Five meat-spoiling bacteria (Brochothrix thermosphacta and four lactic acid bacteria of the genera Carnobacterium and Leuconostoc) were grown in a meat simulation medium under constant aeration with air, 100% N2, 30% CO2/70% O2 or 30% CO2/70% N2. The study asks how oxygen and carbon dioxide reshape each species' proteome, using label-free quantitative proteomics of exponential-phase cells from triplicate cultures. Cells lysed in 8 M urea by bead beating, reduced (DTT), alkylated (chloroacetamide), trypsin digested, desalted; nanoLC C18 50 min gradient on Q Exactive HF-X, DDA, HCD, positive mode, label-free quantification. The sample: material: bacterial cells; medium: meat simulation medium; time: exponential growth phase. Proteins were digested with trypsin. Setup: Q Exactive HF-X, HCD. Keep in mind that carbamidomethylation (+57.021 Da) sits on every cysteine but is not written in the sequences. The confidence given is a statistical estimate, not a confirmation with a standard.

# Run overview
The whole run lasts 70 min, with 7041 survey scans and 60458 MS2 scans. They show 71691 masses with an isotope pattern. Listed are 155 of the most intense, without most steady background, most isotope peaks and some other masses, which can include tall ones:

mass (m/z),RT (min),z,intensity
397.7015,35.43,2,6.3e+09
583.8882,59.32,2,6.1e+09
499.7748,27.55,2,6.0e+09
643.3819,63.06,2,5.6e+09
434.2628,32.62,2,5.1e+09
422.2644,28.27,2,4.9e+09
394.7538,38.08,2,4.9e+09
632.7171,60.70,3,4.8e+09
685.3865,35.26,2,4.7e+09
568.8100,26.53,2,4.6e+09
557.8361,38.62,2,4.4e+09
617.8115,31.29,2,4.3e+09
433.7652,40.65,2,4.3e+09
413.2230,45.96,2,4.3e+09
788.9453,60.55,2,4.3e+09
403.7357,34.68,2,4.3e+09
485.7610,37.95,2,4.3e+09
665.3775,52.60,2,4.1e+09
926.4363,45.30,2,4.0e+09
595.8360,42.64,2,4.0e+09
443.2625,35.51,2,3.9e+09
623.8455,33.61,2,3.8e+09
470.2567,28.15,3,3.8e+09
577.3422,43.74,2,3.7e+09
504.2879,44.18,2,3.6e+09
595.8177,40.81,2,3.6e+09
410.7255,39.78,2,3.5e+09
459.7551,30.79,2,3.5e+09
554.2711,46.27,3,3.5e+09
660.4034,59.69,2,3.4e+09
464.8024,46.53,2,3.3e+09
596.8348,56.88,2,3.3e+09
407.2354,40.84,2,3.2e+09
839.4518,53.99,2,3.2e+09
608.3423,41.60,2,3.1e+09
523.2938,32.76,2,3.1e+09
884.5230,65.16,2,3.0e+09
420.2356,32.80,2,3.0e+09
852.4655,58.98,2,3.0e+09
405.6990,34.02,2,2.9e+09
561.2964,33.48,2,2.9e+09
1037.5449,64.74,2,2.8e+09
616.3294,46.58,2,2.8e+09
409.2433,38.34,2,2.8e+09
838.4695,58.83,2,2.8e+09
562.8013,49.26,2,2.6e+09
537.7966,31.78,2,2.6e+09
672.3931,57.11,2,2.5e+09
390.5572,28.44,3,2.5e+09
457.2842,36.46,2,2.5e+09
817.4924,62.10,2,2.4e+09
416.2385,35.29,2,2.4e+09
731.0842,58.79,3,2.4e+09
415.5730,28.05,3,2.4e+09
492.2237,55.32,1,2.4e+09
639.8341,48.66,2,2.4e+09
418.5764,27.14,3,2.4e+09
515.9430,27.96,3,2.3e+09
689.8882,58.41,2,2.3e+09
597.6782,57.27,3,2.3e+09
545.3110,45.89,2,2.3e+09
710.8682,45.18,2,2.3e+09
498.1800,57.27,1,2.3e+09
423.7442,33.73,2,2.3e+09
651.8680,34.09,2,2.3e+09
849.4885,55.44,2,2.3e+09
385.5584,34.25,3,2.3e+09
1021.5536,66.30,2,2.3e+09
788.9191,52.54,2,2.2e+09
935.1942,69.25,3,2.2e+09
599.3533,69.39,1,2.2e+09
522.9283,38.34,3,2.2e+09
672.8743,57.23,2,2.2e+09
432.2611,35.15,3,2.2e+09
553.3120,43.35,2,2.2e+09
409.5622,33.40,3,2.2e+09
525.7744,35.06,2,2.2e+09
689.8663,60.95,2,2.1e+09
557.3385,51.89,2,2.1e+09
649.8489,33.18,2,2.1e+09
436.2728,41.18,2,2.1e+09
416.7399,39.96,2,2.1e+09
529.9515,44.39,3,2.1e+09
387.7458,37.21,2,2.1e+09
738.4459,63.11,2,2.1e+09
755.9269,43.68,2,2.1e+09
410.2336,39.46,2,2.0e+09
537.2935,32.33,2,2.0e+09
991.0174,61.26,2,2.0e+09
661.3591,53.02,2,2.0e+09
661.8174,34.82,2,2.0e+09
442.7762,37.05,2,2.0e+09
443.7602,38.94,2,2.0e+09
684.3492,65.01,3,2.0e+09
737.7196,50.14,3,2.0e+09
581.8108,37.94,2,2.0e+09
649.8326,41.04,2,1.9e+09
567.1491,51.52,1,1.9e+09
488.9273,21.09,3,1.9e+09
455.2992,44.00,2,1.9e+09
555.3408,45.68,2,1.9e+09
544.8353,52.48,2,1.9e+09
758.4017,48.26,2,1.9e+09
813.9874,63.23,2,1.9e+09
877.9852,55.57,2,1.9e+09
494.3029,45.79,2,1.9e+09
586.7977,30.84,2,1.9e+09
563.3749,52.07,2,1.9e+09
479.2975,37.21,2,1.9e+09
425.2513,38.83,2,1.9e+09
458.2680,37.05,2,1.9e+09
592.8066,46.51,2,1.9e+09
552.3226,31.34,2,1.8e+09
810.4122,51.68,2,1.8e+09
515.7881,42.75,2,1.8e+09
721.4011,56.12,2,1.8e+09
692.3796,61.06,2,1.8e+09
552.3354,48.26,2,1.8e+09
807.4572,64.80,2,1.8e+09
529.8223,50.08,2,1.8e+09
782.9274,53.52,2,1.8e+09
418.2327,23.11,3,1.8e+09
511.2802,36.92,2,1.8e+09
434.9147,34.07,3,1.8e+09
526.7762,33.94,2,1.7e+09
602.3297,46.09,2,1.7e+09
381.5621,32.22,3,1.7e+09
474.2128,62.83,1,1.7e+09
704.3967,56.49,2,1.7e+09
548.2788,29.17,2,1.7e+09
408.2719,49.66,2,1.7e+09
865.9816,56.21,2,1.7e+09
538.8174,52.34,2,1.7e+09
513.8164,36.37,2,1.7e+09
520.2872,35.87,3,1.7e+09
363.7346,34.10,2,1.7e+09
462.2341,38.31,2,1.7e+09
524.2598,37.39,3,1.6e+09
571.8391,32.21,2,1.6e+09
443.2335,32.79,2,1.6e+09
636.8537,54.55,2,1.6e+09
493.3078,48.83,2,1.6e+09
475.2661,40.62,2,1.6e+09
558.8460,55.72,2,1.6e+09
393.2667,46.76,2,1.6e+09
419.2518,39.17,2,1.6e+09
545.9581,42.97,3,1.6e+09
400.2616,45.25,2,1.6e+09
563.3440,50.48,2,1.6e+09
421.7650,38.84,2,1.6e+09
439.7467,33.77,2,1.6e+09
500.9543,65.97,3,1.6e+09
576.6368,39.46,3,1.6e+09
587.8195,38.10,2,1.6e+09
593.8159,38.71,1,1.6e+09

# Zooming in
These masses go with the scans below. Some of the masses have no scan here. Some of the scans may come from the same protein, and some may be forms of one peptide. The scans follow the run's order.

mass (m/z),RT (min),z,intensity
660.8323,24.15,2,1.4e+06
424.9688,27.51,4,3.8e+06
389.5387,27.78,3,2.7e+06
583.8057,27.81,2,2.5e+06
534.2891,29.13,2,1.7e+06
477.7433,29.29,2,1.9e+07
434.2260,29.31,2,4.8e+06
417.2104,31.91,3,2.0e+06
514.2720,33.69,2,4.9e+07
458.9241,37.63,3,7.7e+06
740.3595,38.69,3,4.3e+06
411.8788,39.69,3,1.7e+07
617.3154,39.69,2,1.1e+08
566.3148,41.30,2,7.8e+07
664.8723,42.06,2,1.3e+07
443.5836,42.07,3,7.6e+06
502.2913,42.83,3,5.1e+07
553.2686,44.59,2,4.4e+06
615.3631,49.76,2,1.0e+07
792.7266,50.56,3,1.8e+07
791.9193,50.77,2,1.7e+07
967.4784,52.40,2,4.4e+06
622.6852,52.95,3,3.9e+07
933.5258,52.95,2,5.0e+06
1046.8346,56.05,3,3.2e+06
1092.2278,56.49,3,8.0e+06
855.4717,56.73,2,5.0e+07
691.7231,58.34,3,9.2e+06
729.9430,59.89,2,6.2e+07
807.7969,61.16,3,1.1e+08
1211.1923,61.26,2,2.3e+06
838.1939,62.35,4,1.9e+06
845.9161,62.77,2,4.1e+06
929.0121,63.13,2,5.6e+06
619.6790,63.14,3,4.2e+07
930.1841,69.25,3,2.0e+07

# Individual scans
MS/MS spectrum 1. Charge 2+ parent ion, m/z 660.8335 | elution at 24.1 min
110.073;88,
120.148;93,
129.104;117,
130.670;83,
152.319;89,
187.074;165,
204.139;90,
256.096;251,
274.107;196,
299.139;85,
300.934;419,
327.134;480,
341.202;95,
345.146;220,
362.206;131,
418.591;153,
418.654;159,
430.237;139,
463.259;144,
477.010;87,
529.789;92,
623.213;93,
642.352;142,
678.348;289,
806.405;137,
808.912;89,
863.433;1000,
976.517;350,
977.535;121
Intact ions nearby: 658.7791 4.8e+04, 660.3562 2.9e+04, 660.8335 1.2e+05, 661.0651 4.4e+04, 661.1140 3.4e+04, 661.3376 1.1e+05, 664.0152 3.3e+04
Candidates:
- GESAIGQSQTGTGK (confidence 0.99)
Source protein: DEAD-box ATP-dependent RNA helicase CshB (cshB, A0A1D2K914)
Assigned peaks: 204.139 y2 | 362.206 y4 | 463.259 y5 | 678.348 y7 | 806.405 y8 | 863.433 y9 | 976.517 y10 | 187.074 b2 | 274.107 b3 | 345.146 b4 | 129.104 y1-H2O | 256.096 b3-H2O | 327.134 b4-H2O

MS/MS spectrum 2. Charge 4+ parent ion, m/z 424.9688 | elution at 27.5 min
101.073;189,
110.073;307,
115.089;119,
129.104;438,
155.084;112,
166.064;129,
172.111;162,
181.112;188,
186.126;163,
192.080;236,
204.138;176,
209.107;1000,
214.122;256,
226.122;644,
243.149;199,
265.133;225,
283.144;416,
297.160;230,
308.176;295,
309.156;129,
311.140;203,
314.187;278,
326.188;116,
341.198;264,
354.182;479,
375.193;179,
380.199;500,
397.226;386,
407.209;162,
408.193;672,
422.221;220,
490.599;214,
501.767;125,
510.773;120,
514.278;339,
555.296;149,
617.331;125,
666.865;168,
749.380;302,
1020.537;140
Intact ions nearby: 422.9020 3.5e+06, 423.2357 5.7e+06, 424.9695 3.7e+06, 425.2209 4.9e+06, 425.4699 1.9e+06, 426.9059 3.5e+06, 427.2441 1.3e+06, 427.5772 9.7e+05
Candidates: no reliable match

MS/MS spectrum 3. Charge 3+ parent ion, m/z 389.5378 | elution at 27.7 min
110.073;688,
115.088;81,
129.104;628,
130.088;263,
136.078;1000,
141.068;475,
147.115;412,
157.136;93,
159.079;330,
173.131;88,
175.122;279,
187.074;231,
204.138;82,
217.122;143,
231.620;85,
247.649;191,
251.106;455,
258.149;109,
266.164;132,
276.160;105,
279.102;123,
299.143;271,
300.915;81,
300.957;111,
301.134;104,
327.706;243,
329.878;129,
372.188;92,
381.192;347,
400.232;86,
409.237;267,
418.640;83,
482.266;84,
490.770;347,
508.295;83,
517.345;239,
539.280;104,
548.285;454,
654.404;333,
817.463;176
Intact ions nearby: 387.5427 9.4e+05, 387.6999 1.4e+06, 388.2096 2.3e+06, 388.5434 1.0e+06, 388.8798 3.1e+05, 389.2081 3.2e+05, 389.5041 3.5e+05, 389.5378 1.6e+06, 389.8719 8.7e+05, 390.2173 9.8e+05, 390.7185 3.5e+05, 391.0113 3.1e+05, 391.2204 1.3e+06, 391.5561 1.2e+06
Candidates:
- ADYYHKLEK (confidence 0.99)
Source protein: Monooxygenase (BTBSAS_90075, A0A1D2KYR8)
Assigned peaks: 147.115 y1 | 276.160 y2 | 517.345 y4 | 654.404 y5 | 327.706 y5++ | 817.463 y6 | 409.237 y6++ | 490.770 y7++ | 548.285 y8++ | 187.074 b2 | 129.104 y1-H2O | 130.088 y1-NH3 | 258.149 y2-H2O | 400.232 y6-H2O++ | 539.280 y8-H2O++ | 159.079 a2 | 251.106 internal DY-CO | 266.164 internal HK | 279.102 internal DY | 301.134 internal YH | 508.295 internal HKLE | 110.073 imm(H) | 136.078 imm(Y)

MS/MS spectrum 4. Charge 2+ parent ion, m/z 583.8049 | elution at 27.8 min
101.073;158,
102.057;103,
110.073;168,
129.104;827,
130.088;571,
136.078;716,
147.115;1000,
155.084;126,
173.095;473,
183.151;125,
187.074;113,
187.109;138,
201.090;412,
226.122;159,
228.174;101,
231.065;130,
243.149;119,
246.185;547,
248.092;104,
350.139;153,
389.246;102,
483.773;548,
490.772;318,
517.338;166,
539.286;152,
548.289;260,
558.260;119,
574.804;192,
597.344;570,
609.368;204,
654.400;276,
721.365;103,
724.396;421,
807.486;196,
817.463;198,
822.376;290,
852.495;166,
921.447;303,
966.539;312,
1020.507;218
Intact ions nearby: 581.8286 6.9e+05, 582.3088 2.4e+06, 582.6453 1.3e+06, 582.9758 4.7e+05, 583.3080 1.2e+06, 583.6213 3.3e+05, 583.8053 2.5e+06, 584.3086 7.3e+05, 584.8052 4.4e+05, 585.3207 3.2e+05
The same neutral mass as scan 3, in a different charge state and at about the same time. Shared peaks include scan 3's b2, y1, y4, y5, y6, y7++ and y8++.
Candidates:
- ADYYHKLEK (confidence 0.99)
Source protein: Monooxygenase (BTBSAS_90075, A0A1D2KYR8)
Assigned peaks: 147.115 y1 | 389.246 y3 | 517.338 y4 | 654.400 y5 | 817.463 y6 | 490.772 y7++ | 548.289 y8++ | 187.074 b2 | 350.139 b3 | 1020.507 b8 | 129.104 y1-H2O | 130.088 y1-NH3 | 539.286 y8-H2O++ | 574.804 precursor-H2O++ | 102.057 imm(E) | 110.073 imm(H) | 136.078 imm(Y)

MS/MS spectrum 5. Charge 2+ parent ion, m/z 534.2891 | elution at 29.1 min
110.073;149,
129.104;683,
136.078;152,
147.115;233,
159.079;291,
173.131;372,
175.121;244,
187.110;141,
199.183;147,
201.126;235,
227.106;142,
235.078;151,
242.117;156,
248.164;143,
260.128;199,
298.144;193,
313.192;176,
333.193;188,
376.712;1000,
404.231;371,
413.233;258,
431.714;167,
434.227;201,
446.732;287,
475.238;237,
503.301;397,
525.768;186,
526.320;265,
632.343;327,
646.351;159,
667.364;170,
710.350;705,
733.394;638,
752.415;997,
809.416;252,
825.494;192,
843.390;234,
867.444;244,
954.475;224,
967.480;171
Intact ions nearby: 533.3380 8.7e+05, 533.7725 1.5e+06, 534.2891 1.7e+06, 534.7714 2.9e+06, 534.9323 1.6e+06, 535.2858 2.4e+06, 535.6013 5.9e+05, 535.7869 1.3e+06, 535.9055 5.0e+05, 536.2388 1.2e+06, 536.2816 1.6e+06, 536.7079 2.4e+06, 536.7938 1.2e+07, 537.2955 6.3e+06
Candidates:
- LSDPEIHTR (confidence 0.90)
Source protein: DEAD-box ATP-dependent RNA helicase CshB (cshB, A0A1D2K914)
Assigned peaks: 175.121 y1 | 413.233 y3 | 526.320 y4 | 752.415 y6 | 376.712 y6++ | 867.444 y7 | 434.227 y7++ | 954.475 y8 | 201.126 b2 | 298.144 b3-H2O | 173.131 a2 | 525.768 precursor-NH3++ | 110.073 imm(H)
Further peaks fit a co-eluting peptide: VSM[Oxidation]TEVAGTR, 2+, precursor 533.77. Ions: 187.110 b2 | 333.193 y3 | 404.231 y4 | 503.301 y5 | 632.343 y6 | 733.394 y7

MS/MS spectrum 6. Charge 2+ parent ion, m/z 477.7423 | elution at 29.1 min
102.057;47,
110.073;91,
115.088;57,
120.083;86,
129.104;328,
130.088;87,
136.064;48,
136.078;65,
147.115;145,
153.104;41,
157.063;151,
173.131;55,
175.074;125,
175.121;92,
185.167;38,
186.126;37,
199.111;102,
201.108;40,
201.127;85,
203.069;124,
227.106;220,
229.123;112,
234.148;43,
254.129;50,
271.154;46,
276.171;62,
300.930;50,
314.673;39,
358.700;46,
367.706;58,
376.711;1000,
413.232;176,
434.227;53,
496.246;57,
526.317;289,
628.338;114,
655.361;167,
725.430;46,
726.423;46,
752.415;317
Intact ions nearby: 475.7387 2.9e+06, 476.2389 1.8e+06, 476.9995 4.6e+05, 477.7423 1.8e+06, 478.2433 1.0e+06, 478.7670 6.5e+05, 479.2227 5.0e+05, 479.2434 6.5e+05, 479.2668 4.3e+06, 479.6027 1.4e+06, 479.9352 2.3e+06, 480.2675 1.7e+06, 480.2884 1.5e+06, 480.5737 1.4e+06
Relative to scan 5, this peptide measures about 113.09 Da lighter. The peaks in common include scan 5's y1, y3, y4, y6, y6++ and y7++.
Candidates:
- SDPEIHTR (confidence 0.99)
Source protein: DEAD-box ATP-dependent RNA helicase CshB (cshB, A0A1D2K914)
Assigned peaks: 175.121 y1 | 276.171 y2 | 413.232 y3 | 526.317 y4 | 655.361 y5 | 752.415 y6 | 376.711 y6++ | 434.227 y7++ | 203.069 b2 | 367.706 y6-H2O++ | 175.074 a2 | 199.111 internal PE-CO | 227.106 internal PE | 102.057 imm(E) | 110.073 imm(H)

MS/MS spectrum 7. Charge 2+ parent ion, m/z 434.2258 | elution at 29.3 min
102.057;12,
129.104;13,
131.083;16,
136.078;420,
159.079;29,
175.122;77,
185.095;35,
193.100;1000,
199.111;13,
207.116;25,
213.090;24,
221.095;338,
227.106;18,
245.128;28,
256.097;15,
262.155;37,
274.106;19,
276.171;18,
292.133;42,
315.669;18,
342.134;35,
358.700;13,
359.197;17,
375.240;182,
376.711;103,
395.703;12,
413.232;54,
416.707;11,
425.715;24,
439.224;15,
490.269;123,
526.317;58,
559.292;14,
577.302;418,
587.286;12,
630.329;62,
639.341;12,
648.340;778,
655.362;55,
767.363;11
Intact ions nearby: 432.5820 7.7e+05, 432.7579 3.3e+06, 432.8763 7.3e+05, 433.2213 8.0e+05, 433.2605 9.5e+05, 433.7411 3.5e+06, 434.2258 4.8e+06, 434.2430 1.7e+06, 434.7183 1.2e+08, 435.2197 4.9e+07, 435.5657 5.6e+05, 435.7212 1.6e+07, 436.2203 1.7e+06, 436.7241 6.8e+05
Relative to scan 6, the neutral mass is about 87.03 Da lighter. The two peak together, so the shorter may have broken off the longer in the ion source. The peaks in common include scan 6's y1, y2, y3, y4, y5 and y6++.
Candidates:
- DPEIHTR (confidence 0.90)
Source protein: DEAD-box ATP-dependent RNA helicase CshB (cshB, A0A1D2K914)
Assigned peaks: 175.122 y1 | 276.171 y2 | 413.232 y3 | 526.317 y4 | 655.362 y5 | 376.711 y6++ | 213.090 b2 | 342.134 b3 | 185.095 a2 | 425.715 precursor-NH3++ | 102.057 imm(E)

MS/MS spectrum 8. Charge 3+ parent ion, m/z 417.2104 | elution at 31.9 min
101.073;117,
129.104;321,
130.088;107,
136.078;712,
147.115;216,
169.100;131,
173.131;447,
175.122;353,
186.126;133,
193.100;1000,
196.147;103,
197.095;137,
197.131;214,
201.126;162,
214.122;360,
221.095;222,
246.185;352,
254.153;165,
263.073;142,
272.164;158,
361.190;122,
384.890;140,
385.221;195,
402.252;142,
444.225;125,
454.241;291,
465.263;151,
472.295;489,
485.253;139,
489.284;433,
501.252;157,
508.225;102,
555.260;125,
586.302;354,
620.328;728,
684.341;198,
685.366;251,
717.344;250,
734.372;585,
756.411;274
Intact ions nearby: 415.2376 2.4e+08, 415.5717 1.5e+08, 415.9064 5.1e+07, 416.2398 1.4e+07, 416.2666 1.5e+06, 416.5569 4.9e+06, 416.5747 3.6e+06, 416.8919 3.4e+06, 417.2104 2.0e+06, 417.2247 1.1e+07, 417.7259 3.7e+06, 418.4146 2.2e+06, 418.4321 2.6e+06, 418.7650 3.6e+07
Candidates:
- KGEWIQM[Oxidation]ADR (confidence 0.90)
Source protein: DEAD-box ATP-dependent RNA helicase CshB (cshB, A0A1D2K914)
Assigned peaks: 175.122 y1 | 508.225 y4 | 186.126 b2 | 501.252 b4 | 685.366 y6-CH4SO | 169.100 b2-NH3

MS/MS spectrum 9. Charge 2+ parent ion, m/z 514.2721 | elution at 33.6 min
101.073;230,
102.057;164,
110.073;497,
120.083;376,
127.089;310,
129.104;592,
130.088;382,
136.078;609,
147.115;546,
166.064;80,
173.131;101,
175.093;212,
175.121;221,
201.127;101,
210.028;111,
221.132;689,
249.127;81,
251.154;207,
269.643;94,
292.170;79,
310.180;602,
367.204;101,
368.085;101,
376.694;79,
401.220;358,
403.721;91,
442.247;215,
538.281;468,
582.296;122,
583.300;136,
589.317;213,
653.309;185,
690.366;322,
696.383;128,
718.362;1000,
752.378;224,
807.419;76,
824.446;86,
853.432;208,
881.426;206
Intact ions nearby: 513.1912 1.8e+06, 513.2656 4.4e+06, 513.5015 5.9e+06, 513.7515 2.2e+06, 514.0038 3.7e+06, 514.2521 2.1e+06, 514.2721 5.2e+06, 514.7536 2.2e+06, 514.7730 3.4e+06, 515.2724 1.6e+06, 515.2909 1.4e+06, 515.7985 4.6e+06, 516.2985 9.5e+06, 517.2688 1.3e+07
Candidates:
- RGVEFEYK (confidence 0.99)
Source protein: DEAD-box ATP-dependent RNA helicase CshB (cshB, A0A1D2K914)
Assigned peaks: 147.115 y1 | 310.180 y2 | 442.247 b4 | 589.317 b5 | 718.362 b6 | 881.426 b7 | 129.104 y1-H2O | 130.088 y1-NH3 | 292.170 y2-H2O | 690.366 a6 | 853.432 a7 | 102.057 imm(E) | 120.083 imm(F) | 136.078 imm(Y)
Further peaks fit a co-eluting peptide: TFLHNQGGDETVVDHPER, 4+, precursor 513.50. Ions: 175.121 y1 | 249.127 b2 | 401.220 y3 | 538.281 y4 | 653.309 y5 | 752.378 y6

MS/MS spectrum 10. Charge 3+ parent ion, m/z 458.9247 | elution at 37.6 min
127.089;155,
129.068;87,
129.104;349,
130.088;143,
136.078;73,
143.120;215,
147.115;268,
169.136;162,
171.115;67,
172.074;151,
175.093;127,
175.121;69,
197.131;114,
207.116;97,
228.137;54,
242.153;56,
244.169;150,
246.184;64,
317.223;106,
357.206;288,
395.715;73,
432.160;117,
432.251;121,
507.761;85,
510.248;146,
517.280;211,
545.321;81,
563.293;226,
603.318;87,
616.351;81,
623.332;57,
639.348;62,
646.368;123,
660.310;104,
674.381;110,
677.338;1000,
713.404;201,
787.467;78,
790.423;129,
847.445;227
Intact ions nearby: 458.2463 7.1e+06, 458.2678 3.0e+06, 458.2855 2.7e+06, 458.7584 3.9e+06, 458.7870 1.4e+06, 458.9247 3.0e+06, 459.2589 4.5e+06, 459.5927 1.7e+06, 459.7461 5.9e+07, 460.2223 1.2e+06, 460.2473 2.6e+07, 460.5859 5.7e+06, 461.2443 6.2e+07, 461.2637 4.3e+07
Candidates:
- SREHLIYDITK (confidence 0.90)
Source protein: DEAD-box ATP-dependent RNA helicase CshB (cshB, A0A1D2K914)
Assigned peaks: 147.115 y1 | 510.248 b4 | 623.332 b5 | 507.761 b8++ | 130.088 y1-NH3 | 136.078 imm(Y)

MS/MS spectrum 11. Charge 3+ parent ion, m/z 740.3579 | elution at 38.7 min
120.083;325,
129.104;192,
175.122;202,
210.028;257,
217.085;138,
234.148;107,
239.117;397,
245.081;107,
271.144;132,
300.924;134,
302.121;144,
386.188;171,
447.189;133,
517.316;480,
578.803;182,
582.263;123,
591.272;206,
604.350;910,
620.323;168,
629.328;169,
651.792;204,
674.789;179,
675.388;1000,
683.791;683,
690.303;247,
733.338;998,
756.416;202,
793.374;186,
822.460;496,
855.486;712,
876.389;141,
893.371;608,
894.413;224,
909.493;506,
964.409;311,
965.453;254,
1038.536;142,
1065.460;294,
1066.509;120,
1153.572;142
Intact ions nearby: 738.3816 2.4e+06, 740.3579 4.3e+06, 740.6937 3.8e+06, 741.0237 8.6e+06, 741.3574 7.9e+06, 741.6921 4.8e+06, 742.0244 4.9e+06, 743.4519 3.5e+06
Candidates:
- IGANHNDATATDESFASGTAIR (confidence 0.99)
Source protein: tRNA(Met) cytidine acetate ligase (tmcAL, A0A1D2JR16)
Assigned peaks: 175.122 y1 | 517.316 y5 | 604.350 y6 | 675.388 y7 | 822.460 y8 | 909.493 y9 | 1038.536 y10 | 1153.572 y11 | 793.374 b8 | 894.413 b9 | 965.453 b10 | 1066.509 b11 | 591.272 b12++ | 582.263 b12-H2O++ | 690.303 b14-H2O++ | 217.085 internal TD | 245.081 internal DE | 120.083 imm(F)
Further peaks fit a co-eluting peptide: THFKLEVPGM[Oxidation]TACPNCGASK, 3+, precursor 741.02. Ions: 234.148 y2 | 239.117 b2 | 386.188 b3 | 733.338 y7 | 756.416 b6 | 855.486 b7 | 893.371 y8 | 964.409 y9 | 1065.460 y10

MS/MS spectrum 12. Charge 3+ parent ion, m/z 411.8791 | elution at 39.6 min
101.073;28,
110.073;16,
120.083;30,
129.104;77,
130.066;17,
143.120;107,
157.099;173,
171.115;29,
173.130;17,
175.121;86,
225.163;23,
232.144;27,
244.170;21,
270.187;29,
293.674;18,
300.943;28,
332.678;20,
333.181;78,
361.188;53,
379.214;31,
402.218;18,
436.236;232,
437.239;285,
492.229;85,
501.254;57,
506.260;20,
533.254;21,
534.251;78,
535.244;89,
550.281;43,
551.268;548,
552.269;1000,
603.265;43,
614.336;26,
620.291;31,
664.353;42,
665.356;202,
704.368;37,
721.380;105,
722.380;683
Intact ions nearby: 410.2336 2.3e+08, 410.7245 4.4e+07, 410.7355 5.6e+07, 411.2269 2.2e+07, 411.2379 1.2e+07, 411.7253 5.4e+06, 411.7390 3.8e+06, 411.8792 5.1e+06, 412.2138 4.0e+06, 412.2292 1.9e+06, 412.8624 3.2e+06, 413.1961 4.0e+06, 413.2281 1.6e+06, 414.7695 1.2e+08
Relative to scan 8, this peptide measures about 15.99 Da lighter. Shared peaks include that scan's b4 and y1. Moved by the same mass: that scan's y4 to 492.229.
Candidates:
- KGEWIQMADR (confidence 0.90)
Source protein: DEAD-box ATP-dependent RNA helicase CshB (cshB, A0A1D2K914)
Assigned peaks: 175.121 y1 | 361.188 y3 | 492.229 y4 | 620.291 y5 | 501.254 b4 | 614.336 b5 | 603.265 y5-NH3 | 101.073 imm(Q)

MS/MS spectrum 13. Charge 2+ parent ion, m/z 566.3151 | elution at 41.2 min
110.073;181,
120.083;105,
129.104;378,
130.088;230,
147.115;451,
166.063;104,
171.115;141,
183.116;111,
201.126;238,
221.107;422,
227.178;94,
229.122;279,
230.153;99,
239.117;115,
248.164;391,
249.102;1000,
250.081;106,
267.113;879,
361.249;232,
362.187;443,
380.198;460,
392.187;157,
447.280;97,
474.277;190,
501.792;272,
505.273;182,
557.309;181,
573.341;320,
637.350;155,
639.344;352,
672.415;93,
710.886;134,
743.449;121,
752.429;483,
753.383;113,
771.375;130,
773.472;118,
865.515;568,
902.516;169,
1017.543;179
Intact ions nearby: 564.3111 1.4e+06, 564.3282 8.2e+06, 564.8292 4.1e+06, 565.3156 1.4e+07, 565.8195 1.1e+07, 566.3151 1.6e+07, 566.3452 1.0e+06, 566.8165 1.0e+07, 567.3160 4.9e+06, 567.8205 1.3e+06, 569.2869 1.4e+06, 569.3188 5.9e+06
Against scan 10, the neutral mass is about 243.14 Da lighter. Recurring here: scan 10's y1. Moved by the same mass: that scan's b4 to 267.113 (b2 here), b5 to 380.198 (b3 here).
Candidates:
- EHLIYDITK (confidence 0.99)
Source protein: DEAD-box ATP-dependent RNA helicase CshB (cshB, A0A1D2K914)
Assigned peaks: 147.115 y1 | 248.164 y2 | 361.249 y3 | 639.344 y5 | 752.429 y6 | 865.515 y7 | 501.792 y8++ | 267.113 b2 | 380.198 b3 | 771.375 b6 | 129.104 y1-H2O | 130.088 y1-NH3 | 230.153 y2-H2O | 249.102 b2-H2O | 362.187 b3-H2O | 239.117 a2 | 557.309 precursor-H2O++ | 201.126 internal DI-CO | 227.178 internal LI | 229.122 internal DI | 392.187 internal IYD | 505.273 internal LIYD | 110.073 imm(H)

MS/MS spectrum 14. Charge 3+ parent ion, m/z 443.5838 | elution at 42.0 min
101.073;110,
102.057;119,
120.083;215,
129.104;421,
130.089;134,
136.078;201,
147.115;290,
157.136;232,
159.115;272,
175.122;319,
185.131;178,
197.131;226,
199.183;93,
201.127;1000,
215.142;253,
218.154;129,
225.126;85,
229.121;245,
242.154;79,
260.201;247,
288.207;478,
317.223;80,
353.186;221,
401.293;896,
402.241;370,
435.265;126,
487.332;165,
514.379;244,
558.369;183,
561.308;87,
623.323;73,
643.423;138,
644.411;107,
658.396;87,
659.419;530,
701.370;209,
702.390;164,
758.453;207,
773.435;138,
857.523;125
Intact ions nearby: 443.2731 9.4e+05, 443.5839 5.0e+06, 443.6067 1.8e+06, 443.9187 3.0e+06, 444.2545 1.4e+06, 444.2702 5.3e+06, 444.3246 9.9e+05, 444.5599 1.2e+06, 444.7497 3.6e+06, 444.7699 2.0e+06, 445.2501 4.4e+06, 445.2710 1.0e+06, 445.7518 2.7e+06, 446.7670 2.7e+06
Candidates:
- NNDKVDEIILR (confidence 0.99)
Source protein: Putative lipase/esterase (BTBSAS_150013, A0A2X0QFF0)
Assigned peaks: 175.122 y1 | 288.207 y2 | 401.293 y3 | 514.379 y4 | 643.423 y5 | 758.453 y6 | 857.523 y7 | 102.057 imm(E)

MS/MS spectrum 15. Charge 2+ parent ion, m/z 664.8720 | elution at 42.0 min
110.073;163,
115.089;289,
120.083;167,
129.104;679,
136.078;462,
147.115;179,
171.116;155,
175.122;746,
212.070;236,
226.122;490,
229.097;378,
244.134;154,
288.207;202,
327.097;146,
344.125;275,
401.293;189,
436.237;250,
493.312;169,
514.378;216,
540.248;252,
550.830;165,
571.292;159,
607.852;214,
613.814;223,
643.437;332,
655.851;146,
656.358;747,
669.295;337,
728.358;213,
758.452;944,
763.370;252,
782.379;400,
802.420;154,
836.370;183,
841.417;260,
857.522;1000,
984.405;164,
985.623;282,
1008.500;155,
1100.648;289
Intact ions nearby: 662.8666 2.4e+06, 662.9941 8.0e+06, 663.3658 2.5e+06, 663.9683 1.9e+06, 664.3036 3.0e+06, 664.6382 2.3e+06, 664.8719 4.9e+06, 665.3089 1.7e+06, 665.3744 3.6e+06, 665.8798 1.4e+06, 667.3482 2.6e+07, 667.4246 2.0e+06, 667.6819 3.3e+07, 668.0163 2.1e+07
Same neutral mass as scan 14, in a different charge state and at about the same time. The peaks in common include scan 14's y1, y2, y3, y4, y6 and y7.
Candidates:
- NNDKVDEIILR (confidence 0.99)
Source protein: Putative lipase/esterase (BTBSAS_150013, A0A2X0QFF0)
Assigned peaks: 175.122 y1 | 288.207 y2 | 401.293 y3 | 514.378 y4 | 758.452 y6 | 857.522 y7 | 985.623 y8 | 493.312 y8++ | 1100.648 y9 | 550.830 y9++ | 607.852 y10++ | 229.097 b2 | 344.125 b3 | 571.292 b5 | 212.070 b2-NH3 | 327.097 b3-NH3 | 669.295 b6-NH3 | 656.358 precursor-NH3++ | 244.134 internal DK

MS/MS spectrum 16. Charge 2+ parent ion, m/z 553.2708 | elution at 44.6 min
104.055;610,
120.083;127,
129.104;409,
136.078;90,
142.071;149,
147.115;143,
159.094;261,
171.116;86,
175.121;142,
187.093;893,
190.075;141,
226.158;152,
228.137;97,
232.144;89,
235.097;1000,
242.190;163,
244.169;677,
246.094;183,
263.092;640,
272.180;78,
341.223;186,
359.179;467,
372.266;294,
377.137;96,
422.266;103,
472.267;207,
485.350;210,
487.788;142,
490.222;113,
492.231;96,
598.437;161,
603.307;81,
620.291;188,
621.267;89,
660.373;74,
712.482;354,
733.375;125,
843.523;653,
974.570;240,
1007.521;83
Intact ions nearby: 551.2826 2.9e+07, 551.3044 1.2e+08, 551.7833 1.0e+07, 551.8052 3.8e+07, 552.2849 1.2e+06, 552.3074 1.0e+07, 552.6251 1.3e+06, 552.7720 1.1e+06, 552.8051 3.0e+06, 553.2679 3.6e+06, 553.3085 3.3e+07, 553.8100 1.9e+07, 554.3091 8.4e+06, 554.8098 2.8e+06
Compared with scan 12, this peptide measures about 128.09 Da lighter. Shared peaks include scan 12's y1, y4 and y5.
Candidates:
- GEWIQMADR (confidence 0.90)
Source protein: DEAD-box ATP-dependent RNA helicase CshB (cshB, A0A1D2K914)
Assigned peaks: 175.121 y1 | 492.231 y4 | 620.291 y5 | 733.375 y6 | 104.055 imm(M) | 159.094 imm(W)

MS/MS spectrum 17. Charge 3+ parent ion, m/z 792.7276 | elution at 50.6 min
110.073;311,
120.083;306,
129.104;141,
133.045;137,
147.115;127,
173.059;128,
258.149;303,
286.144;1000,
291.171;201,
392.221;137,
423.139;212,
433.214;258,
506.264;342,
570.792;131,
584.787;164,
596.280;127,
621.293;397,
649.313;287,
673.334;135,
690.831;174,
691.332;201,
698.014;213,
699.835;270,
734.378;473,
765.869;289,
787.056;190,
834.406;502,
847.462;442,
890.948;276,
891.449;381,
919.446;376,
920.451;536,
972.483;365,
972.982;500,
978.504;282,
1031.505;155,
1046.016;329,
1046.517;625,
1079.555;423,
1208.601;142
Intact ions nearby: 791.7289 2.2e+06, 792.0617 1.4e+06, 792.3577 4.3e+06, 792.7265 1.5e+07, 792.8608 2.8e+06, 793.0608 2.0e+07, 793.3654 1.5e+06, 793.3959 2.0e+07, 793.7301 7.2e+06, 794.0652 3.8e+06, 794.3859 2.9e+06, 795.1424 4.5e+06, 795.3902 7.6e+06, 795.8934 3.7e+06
Candidates:
- DGLFYLHGQHETMLLDNTGSK (confidence 0.99)
Source protein: Monooxygenase (BTBSAS_90075, A0A1D2KYR8)
Assigned peaks: 147.115 y1 | 291.171 y3 | 392.221 y4 | 506.264 y5 | 621.293 y6 | 734.378 y7 | 847.462 y8 | 978.504 y9 | 1079.555 y10 | 1208.601 y11 | 673.334 y12++ | 765.869 y14++ | 834.406 y15++ | 890.948 y16++ | 972.483 y17++ | 1046.016 y18++ | 173.059 b2 | 286.144 b3 | 433.214 b4 | 596.280 b5 | 1031.505 b9 | 584.787 b10++ | 649.313 b11++ | 699.835 b12++ | 129.104 y1-H2O | 690.831 b12-H2O++ | 258.149 a3 | 787.056 precursor-NH3+++ | 110.073 imm(H) | 120.083 imm(F) | 691.332 b12-H2O++ isotope | 891.449 y16++ isotope | 972.982 y17++ isotope | 1046.517 y18++ isotope

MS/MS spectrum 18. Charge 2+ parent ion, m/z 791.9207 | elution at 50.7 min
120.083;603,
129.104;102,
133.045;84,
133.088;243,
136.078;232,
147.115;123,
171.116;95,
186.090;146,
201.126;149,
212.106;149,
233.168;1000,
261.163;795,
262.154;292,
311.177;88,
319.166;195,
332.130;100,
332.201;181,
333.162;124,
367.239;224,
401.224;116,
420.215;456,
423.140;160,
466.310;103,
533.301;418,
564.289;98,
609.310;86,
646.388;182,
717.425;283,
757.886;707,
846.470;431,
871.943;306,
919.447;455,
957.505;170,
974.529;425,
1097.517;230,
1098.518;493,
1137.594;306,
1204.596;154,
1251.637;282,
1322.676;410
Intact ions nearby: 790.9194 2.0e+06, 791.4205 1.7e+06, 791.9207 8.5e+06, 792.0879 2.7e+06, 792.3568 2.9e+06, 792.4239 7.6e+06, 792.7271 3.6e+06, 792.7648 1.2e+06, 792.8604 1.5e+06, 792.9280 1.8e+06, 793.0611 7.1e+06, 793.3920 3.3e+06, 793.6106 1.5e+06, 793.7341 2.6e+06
Candidates:
- LFANYQEAIITGDK (confidence 0.99)
Source protein: Putative lipase/esterase (BTBSAS_150013, A0A2X0QFF0)
Assigned peaks: 147.115 y1 | 319.166 y3 | 420.215 y4 | 533.301 y5 | 646.388 y6 | 717.425 y7 | 846.470 y8 | 974.529 y9 | 1137.594 y10 | 1251.637 y11 | 1322.676 y12 | 261.163 b2 | 332.201 b3 | 609.310 b5 | 129.104 y1-H2O | 957.505 y9-NH3 | 919.447 b8-H2O | 233.168 a2 | 186.090 internal AN | 333.162 internal FAN | 120.083 imm(F) | 136.078 imm(Y)

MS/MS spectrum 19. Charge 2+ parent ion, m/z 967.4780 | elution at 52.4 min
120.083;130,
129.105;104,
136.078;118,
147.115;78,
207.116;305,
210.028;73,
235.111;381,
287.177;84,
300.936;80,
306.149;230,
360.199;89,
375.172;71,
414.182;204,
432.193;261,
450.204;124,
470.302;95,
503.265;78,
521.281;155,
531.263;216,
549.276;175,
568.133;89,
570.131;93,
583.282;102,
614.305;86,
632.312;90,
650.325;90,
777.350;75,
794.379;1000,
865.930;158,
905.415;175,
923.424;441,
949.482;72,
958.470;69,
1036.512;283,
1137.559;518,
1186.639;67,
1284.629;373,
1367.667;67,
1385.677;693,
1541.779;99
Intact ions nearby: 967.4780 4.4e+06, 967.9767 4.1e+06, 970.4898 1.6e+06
Candidates:
- SFASGVTFTIEPNGSYEK (confidence 0.99)
Source protein: Putative lipase/esterase (BTBSAS_150013, A0A2X0QFF0)
Assigned peaks: 147.115 y1 | 583.282 y5 | 794.379 y7 | 923.424 y8 | 1036.512 y9 | 1137.559 y10 | 1284.629 y11 | 1385.677 y12 | 1541.779 y14 | 235.111 b2 | 306.149 b3 | 450.204 b5 | 549.276 b6 | 650.325 b7 | 129.105 y1-H2O | 777.350 y7-NH3 | 905.415 y8-H2O | 1367.667 y12-H2O | 375.172 b4-H2O | 432.193 b5-H2O | 531.263 b6-H2O | 632.312 b7-H2O | 207.116 a2 | 521.281 a6 | 958.470 precursor-H2O++ | 120.083 imm(F) | 136.078 imm(Y)

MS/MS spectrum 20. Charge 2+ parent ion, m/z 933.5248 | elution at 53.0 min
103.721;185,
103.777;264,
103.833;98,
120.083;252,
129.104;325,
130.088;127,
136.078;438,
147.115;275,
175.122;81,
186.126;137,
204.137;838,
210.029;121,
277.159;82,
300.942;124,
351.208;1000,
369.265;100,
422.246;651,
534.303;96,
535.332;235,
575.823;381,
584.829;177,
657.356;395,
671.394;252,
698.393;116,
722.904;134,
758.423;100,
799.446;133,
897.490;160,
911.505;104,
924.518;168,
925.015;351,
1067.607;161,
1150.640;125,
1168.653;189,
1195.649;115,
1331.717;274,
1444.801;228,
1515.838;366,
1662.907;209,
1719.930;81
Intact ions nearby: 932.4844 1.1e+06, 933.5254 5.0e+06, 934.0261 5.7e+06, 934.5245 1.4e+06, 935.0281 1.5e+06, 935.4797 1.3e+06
Candidates:
- RIVSNTPEGLTYLAFGK (confidence 0.99)
Source protein: Monooxygenase (BTBSAS_90075, A0A1D2KYR8)
Assigned peaks: 147.115 y1 | 204.137 y2 | 351.208 y3 | 422.246 y4 | 535.332 y5 | 698.393 y6 | 799.446 y7 | 1195.649 y11 | 369.265 b3 | 671.394 b6 | 897.490 b8 | 1067.607 b10 | 534.303 b10++ | 1168.653 b11 | 584.829 b11++ | 1331.717 b12 | 1444.801 b13 | 722.904 b13++ | 1515.838 b14 | 758.423 b14++ | 1662.907 b15 | 1719.930 b16 | 129.104 y1-H2O | 130.088 y1-NH3 | 186.126 y2-H2O | 1150.640 b11-H2O | 575.823 b11-H2O++ | 657.356 b12-H2O++ | 924.518 precursor-H2O++ | 925.015 precursor-NH3++ | 277.159 internal YL | 120.083 imm(F) | 136.078 imm(Y)

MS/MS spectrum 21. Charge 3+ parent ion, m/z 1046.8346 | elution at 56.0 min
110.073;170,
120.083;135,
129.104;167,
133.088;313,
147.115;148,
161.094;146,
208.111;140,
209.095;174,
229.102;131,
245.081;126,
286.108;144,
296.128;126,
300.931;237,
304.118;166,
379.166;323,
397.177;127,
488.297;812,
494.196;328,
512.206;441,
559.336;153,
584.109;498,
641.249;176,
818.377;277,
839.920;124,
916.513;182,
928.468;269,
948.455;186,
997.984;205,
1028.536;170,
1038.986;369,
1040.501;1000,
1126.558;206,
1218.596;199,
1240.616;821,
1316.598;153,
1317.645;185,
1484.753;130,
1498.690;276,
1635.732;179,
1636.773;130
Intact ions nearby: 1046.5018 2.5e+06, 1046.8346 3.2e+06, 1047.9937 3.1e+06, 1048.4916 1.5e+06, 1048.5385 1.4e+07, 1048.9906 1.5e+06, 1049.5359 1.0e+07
Candidates:
- QPSTDEPMSAVVFIHGYNGSENSMAPMIK as its M+1 isotope (confidence 0.85)
Source protein: Putative lipase/esterase (BTBSAS_150013, A0A2X0QFF0)
Assigned peaks: 147.115 y1 | 488.297 y4 | 559.336 y5 | 1498.690 y14 | 1635.732 y15 | 818.377 y15++ | 948.455 y17++ | 997.984 y18++ | 1126.558 y21++ | 1240.616 y23++ | 129.104 y1-H2O | 208.111 b2-H2O | 209.095 b2-NH3 | 296.128 b3-NH3 | 397.177 b4-NH3 | 512.206 b5-NH3 | 641.249 b6-NH3 | 839.920 b16-H2O++ | 1316.598 b25-H2O++ | 1040.501 precursor-H2O+++ | 229.102 internal PM | 245.081 internal DE | 286.108 internal STD-H2O | 304.118 internal STD | 110.073 imm(H) | 120.083 imm(F)

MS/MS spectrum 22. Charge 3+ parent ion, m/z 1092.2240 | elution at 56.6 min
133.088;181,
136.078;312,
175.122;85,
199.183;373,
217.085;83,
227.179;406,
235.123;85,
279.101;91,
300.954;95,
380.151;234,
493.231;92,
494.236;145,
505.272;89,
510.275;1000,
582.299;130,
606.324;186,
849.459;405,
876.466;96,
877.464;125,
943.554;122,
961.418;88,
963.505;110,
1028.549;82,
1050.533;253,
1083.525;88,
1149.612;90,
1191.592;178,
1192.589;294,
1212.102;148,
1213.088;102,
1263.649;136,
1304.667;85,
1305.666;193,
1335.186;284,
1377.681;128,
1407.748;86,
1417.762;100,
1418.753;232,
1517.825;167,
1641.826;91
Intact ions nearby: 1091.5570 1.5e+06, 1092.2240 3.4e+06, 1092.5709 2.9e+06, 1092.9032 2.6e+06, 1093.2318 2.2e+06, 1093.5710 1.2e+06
Candidates:
- LLYDTPAGQLDYGIITNYNVSNPEIPHEK (confidence 0.90)
Source protein: Monooxygenase (BTBSAS_90075, A0A1D2KYR8)
Assigned peaks: 510.275 y4 | 849.459 y7 | 963.505 y8 | 1050.533 y9 | 1149.612 y10 | 1263.649 y11 | 1641.826 y14 | 1335.186 y24++ | 227.179 b2 | 505.272 b4 | 606.324 b5 | 199.183 a2 | 217.085 internal DT | 235.123 internal PH | 279.101 internal YD | 380.151 internal YDT | 582.299 internal PAGQLD | 136.078 imm(Y)

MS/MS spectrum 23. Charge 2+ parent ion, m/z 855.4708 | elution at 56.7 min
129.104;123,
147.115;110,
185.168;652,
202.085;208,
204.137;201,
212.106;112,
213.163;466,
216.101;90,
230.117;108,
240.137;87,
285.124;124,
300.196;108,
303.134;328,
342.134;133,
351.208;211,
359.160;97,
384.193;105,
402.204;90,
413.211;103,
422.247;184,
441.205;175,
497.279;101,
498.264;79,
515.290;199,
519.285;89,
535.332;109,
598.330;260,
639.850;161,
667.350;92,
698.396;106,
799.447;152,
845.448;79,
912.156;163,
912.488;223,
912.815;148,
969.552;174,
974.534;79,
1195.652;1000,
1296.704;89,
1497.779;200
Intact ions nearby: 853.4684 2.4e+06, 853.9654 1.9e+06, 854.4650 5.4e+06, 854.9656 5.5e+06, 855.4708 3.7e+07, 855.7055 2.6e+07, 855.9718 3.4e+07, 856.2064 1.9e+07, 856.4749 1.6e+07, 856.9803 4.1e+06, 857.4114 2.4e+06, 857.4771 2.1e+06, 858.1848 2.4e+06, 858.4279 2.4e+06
Compared with scan 20, this peptide measures about 156.11 Da lighter. Shared peaks include that scan's y1, y2, y3, y4, y5, y6, y7 and y11. Shifted by that mass: scan 20's b3 to 213.163 (b2 here), b6 to 515.290 (b5 here).
Candidates:
- IVSNTPEGLTYLAFGK (confidence 0.99)
Source protein: Monooxygenase (BTBSAS_90075, A0A1D2KYR8)
Assigned peaks: 147.115 y1 | 204.137 y2 | 351.208 y3 | 422.247 y4 | 535.332 y5 | 698.396 y6 | 799.447 y7 | 969.552 y9 | 1195.652 y11 | 598.330 y11++ | 1296.704 y12 | 1497.779 y14 | 213.163 b2 | 300.196 b3 | 515.290 b5 | 129.104 y1-H2O | 639.850 y12-H2O++ | 497.279 b5-H2O | 498.264 b5-NH3 | 185.168 a2 | 202.085 internal SN | 216.101 internal NT | 285.124 internal SNT-H2O | 303.134 internal SNT | 402.204 internal VSNT

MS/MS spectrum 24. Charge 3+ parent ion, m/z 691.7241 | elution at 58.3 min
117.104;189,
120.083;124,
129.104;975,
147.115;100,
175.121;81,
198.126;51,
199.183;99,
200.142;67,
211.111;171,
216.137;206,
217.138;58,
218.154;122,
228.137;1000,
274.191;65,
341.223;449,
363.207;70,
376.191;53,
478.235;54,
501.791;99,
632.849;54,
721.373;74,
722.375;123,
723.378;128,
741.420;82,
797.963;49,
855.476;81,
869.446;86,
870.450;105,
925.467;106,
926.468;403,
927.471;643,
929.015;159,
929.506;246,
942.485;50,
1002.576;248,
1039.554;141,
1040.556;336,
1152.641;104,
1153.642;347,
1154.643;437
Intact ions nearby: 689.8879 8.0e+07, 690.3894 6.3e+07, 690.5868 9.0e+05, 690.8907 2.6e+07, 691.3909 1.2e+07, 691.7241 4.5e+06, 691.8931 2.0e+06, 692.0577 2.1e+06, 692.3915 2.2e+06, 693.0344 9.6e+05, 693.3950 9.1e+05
Candidates:
- SKFDIFGFKPFINEAIAK as its M+1 isotope (confidence 0.90)
Source protein: DEAD-box ATP-dependent RNA helicase CshB (cshB, A0A1D2K914)
Assigned peaks: 147.115 y1 | 218.154 y2 | 1002.576 y9 | 501.791 y9++ | 741.420 y13++ | 797.963 y14++ | 855.476 y15++ | 929.015 y16++ | 216.137 b2 | 363.207 b3 | 478.235 b4 | 942.485 b8 | 129.104 y1-H2O | 200.142 y2-H2O | 198.126 b2-H2O | 721.373 b6-NH3 | 925.467 b8-NH3 | 120.083 imm(F) | 722.375 b6-NH3 isotope | 926.468 b8-NH3 isotope

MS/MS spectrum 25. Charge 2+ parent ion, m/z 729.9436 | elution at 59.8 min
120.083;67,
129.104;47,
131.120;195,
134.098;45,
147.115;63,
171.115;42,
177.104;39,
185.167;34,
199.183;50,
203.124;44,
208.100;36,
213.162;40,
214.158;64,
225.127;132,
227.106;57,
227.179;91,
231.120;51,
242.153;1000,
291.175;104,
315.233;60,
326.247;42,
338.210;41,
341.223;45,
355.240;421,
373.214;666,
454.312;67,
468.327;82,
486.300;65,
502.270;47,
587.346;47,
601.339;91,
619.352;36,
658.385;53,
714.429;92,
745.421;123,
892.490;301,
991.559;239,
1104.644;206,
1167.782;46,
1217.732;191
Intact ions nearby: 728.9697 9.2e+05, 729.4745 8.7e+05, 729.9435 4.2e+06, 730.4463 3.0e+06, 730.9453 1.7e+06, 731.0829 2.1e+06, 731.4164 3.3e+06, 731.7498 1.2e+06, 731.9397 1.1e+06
Candidates:
- LQILVFSATIPEK (confidence 0.99)
Source protein: DEAD-box ATP-dependent RNA helicase CshB (cshB, A0A1D2K914)
Assigned peaks: 147.115 y1 | 373.214 y3 | 486.300 y4 | 587.346 y5 | 658.385 y6 | 745.421 y7 | 892.490 y8 | 991.559 y9 | 1104.644 y10 | 1217.732 y11 | 242.153 b2 | 355.240 b3 | 468.327 b4 | 129.104 y1-H2O | 225.127 b2-NH3 | 338.210 b3-NH3 | 214.158 a2 | 185.167 internal LV-CO | 199.183 internal IL-CO | 213.162 internal LV | 227.106 internal PE | 227.179 internal IL | 326.247 internal ILV | 454.312 internal QILV | 120.083 imm(F)

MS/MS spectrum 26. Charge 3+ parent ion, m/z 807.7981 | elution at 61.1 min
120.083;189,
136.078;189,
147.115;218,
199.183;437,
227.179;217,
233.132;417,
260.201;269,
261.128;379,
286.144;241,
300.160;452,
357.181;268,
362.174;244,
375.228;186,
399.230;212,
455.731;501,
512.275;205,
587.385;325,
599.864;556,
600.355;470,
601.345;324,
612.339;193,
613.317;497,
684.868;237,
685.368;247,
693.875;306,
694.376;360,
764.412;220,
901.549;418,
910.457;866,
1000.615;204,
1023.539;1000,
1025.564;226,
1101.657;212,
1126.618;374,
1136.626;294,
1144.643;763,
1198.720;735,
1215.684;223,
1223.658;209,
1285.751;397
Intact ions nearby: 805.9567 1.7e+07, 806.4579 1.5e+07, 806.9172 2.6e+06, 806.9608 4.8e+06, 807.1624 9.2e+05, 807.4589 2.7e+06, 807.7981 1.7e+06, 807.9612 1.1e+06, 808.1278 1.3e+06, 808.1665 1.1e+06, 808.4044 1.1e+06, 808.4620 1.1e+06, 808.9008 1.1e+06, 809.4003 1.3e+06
Candidates:
- YAHIQPEAIISPTVTNVLVDLK (confidence 0.99)
Source protein: DEAD-box ATP-dependent RNA helicase CshB (cshB, A0A1D2K914)
Assigned peaks: 147.115 y1 | 260.201 y2 | 375.228 y3 | 587.385 y5 | 901.549 y8 | 1000.615 y9 | 1101.657 y10 | 1198.720 y11 | 599.864 y11++ | 1285.751 y12 | 613.317 b5 | 910.457 b8 | 455.731 b8++ | 1023.539 b9 | 512.275 b9++ | 1136.626 b10 | 1223.658 b11 | 199.183 internal II-CO | 227.179 internal II | 286.144 internal SPT | 399.230 internal ISPT | 612.339 internal PTVTNV | 136.078 imm(Y)

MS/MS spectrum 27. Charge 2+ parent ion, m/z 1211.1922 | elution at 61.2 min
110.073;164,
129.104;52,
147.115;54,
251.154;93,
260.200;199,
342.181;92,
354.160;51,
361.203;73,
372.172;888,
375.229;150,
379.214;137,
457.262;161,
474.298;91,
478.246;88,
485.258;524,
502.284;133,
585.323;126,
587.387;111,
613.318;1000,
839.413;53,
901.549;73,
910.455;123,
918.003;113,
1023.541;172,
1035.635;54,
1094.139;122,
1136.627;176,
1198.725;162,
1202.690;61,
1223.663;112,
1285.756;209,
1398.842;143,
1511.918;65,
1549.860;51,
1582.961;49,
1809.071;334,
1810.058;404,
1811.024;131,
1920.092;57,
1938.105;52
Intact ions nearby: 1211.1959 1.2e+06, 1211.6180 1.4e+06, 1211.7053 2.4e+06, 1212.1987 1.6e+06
The same neutral mass as scan 26, at another charge and at about the same time. The peaks in common include that scan's b11, y1, y2, y3, y5, y8, y11 and y12.
Candidates:
- YAHIQPEAIISPTVTNVLVDLK (confidence 0.99)
Source protein: DEAD-box ATP-dependent RNA helicase CshB (cshB, A0A1D2K914)
Assigned peaks: 147.115 y1 | 260.200 y2 | 375.229 y3 | 474.298 y4 | 587.387 y5 | 901.549 y8 | 1198.725 y11 | 1285.756 y12 | 1398.842 y13 | 1511.918 y14 | 1582.961 y15 | 1809.071 y17 | 1094.139 y20++ | 372.172 b3 | 485.258 b4 | 613.318 b5 | 839.413 b7 | 910.455 b8 | 1023.541 b9 | 1136.627 b10 | 1223.663 b11 | 918.003 b17++ | 129.104 y1-H2O | 1920.092 y18-NH3 | 354.160 b3-H2O | 457.262 a4 | 585.323 a5 | 251.154 internal HI | 379.214 internal HIQ | 110.073 imm(H)

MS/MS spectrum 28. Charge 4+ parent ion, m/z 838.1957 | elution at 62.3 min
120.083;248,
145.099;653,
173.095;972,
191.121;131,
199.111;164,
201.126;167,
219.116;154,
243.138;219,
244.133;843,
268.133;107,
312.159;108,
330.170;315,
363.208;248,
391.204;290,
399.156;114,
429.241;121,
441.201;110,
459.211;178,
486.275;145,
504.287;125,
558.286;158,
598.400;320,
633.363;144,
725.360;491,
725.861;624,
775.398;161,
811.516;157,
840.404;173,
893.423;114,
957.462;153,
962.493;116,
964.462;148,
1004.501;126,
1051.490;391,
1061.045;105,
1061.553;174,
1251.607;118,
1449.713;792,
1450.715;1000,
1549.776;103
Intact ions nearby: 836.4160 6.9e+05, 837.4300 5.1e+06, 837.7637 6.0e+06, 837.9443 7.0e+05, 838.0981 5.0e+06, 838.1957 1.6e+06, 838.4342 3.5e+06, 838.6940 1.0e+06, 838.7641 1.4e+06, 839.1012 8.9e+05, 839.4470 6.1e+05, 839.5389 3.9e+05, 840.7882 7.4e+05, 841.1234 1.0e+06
Candidates: no peptide assigned

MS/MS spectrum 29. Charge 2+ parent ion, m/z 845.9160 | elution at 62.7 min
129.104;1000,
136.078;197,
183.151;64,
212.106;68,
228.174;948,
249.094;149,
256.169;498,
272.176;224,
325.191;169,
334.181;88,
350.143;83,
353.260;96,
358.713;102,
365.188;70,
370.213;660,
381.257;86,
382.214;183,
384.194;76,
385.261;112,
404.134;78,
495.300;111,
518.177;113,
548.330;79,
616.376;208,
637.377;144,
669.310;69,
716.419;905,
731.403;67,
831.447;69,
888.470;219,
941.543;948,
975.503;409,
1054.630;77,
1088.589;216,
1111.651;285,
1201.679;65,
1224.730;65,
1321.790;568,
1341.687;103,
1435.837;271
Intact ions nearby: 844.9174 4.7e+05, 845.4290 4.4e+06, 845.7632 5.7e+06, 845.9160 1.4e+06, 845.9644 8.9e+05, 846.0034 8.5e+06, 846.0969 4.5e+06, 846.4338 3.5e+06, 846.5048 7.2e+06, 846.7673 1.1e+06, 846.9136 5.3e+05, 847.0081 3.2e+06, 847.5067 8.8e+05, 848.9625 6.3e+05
Candidates:
- TM[Oxidation]TPFMALIFCNTK (confidence 0.60)
Source protein: DEAD-box ATP-dependent RNA helicase CshB (cshB, A0A1D2K914), if the peptide is right
Assigned peaks: 669.310 y5 | 1341.687 y11 | 249.094 b2 | 350.143 b3

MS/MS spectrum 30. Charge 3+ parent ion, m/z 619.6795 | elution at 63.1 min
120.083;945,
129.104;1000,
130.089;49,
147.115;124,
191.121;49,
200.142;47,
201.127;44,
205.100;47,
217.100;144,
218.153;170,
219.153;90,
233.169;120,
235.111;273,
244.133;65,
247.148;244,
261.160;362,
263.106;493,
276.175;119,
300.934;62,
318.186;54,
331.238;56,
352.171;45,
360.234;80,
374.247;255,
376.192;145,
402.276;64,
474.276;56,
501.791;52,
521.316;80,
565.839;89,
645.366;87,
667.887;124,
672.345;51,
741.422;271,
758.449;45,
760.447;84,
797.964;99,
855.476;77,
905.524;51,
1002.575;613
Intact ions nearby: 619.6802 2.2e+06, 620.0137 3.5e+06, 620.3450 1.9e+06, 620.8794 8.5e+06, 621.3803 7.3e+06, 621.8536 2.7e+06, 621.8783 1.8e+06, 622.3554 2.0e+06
Candidates:
- FDIFGFKPFINEAIAK (confidence 0.99)
Source protein: DEAD-box ATP-dependent RNA helicase CshB (cshB, A0A1D2K914)
Assigned peaks: 147.115 y1 | 218.153 y2 | 331.238 y3 | 402.276 y4 | 645.366 y6 | 758.449 y7 | 905.524 y8 | 1002.575 y9 | 501.791 y9++ | 565.839 y10++ | 667.887 y12++ | 741.422 y13++ | 797.964 y14++ | 855.476 y15++ | 263.106 b2 | 376.192 b3 | 129.104 y1-H2O | 130.089 y1-NH3 | 200.142 y2-H2O | 201.127 y2-NH3 | 235.111 a2 | 205.100 internal FG | 276.175 internal FK | 318.186 internal IFG | 352.171 internal FGF | 672.345 internal PFINEA | 120.083 imm(F)

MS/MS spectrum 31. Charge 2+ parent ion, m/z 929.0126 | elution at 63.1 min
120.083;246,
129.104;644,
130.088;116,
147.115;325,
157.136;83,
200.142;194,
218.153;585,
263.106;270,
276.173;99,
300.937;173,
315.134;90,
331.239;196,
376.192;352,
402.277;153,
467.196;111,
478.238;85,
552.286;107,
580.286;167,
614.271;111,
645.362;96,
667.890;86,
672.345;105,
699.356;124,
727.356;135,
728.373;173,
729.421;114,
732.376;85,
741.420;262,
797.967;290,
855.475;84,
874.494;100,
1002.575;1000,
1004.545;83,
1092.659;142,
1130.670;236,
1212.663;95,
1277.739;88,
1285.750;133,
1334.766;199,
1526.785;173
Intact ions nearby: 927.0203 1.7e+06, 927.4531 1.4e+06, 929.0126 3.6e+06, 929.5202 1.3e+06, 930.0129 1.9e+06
The same neutral mass as scan 30, in a different charge state and at about the same time. Shared peaks include that scan's y3, y4, y6, y9, y12++, y13++, y14++ and y15++.
Candidates:
- FDIFGFKPFINEAIAK (confidence 0.99)
Source protein: DEAD-box ATP-dependent RNA helicase CshB (cshB, A0A1D2K914)
Assigned peaks: 147.115 y1 | 218.153 y2 | 331.239 y3 | 402.277 y4 | 645.362 y6 | 1002.575 y9 | 1130.670 y10 | 1277.739 y11 | 1334.766 y12 | 667.890 y12++ | 741.420 y13++ | 797.967 y14++ | 855.475 y15++ | 263.106 b2 | 376.192 b3 | 580.286 b5 | 727.356 b6 | 1212.663 b10 | 728.373 b12++ | 1526.785 b13 | 129.104 y1-H2O | 130.088 y1-NH3 | 200.142 y2-H2O | 552.286 a5 | 699.356 a6 | 276.173 internal FK | 315.134 internal NEA | 672.345 internal PFINEA | 120.083 imm(F)

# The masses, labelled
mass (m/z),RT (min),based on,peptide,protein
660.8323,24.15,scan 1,GESAIGQSQTGTGK,cshB
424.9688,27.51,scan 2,unlabelled,-
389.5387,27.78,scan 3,ADYYHKLEK,Monooxygenase (A0A1D2KYR8)
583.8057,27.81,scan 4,ADYYHKLEK,Monooxygenase (A0A1D2KYR8)
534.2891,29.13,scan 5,LSDPEIHTR,cshB
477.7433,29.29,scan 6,SDPEIHTR,cshB
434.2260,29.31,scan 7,DPEIHTR,cshB
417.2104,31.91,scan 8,KGEWIQM[Oxidation]ADR,cshB
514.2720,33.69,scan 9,RGVEFEYK,cshB
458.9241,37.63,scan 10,SREHLIYDITK,cshB
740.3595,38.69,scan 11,IGANHNDATATDESFASGTAIR,tmcAL
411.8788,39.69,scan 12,KGEWIQMADR,cshB
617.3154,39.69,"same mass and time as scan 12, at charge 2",KGEWIQMADR,cshB
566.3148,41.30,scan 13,EHLIYDITK,cshB
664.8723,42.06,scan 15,NNDKVDEIILR,Putative lipase/esterase (A0A2X0QFF0)
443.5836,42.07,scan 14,NNDKVDEIILR,Putative lipase/esterase (A0A2X0QFF0)
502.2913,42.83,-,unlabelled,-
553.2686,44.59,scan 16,GEWIQMADR,cshB
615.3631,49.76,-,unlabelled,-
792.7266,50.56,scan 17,DGLFYLHGQHETMLLDNTGSK,Monooxygenase (A0A1D2KYR8)
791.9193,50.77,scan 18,LFANYQEAIITGDK,Putative lipase/esterase (A0A2X0QFF0)
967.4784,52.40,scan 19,SFASGVTFTIEPNGSYEK,Putative lipase/esterase (A0A2X0QFF0)
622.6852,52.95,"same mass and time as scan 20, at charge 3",RIVSNTPEGLTYLAFGK,Monooxygenase (A0A1D2KYR8)
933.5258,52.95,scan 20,RIVSNTPEGLTYLAFGK,Monooxygenase (A0A1D2KYR8)
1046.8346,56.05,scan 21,QPSTDEPMSAVVFIHGYNGSENSMAPMIK as its M+1 isotope,Putative lipase/esterase (A0A2X0QFF0)
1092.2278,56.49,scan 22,LLYDTPAGQLDYGIITNYNVSNPEIPHEK,Monooxygenase (A0A1D2KYR8)
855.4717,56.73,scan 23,IVSNTPEGLTYLAFGK,Monooxygenase (A0A1D2KYR8)
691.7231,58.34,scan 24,SKFDIFGFKPFINEAIAK as its M+1 isotope,cshB
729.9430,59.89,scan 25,LQILVFSATIPEK,cshB
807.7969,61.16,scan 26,YAHIQPEAIISPTVTNVLVDLK,cshB
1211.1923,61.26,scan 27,YAHIQPEAIISPTVTNVLVDLK,cshB
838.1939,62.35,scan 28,unlabelled,-
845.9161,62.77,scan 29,TM[Oxidation]TPFMALIFCNTK (uncertain),"cshB, if the peptide is right"
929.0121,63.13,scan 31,FDIFGFKPFINEAIAK,cshB
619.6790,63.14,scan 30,FDIFGFKPFINEAIAK,cshB
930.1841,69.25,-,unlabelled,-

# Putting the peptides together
- Scans 1, 5, 6, 7, 8, 9, 10, 12, 13, 16, 24, 25, 26, 27, 30 and 31: 13 peptides of DEAD-box ATP-dependent RNA helicase CshB (cshB, A0A1D2K914). These scans cover residues 6-23, 43-56, 100-108, 182-194, 208-229, 232-242, 364-371 and 375-384 of its 447 residues. Scan 29 may belong here too.
- Scans 3, 4, 17, 20, 22 and 23: 5 peptides of Monooxygenase (BTBSAS_90075, A0A1D2KYR8). These scans cover residues 24-44, 90-106 and 131-168 of its 169 residues.
- Scans 14, 15, 18, 19 and 21: 4 peptides of Putative lipase/esterase (BTBSAS_150013, A0A2X0QFF0). These scans cover residues 49-77, 85-102, 238-251 and 259-269 of its 273 residues.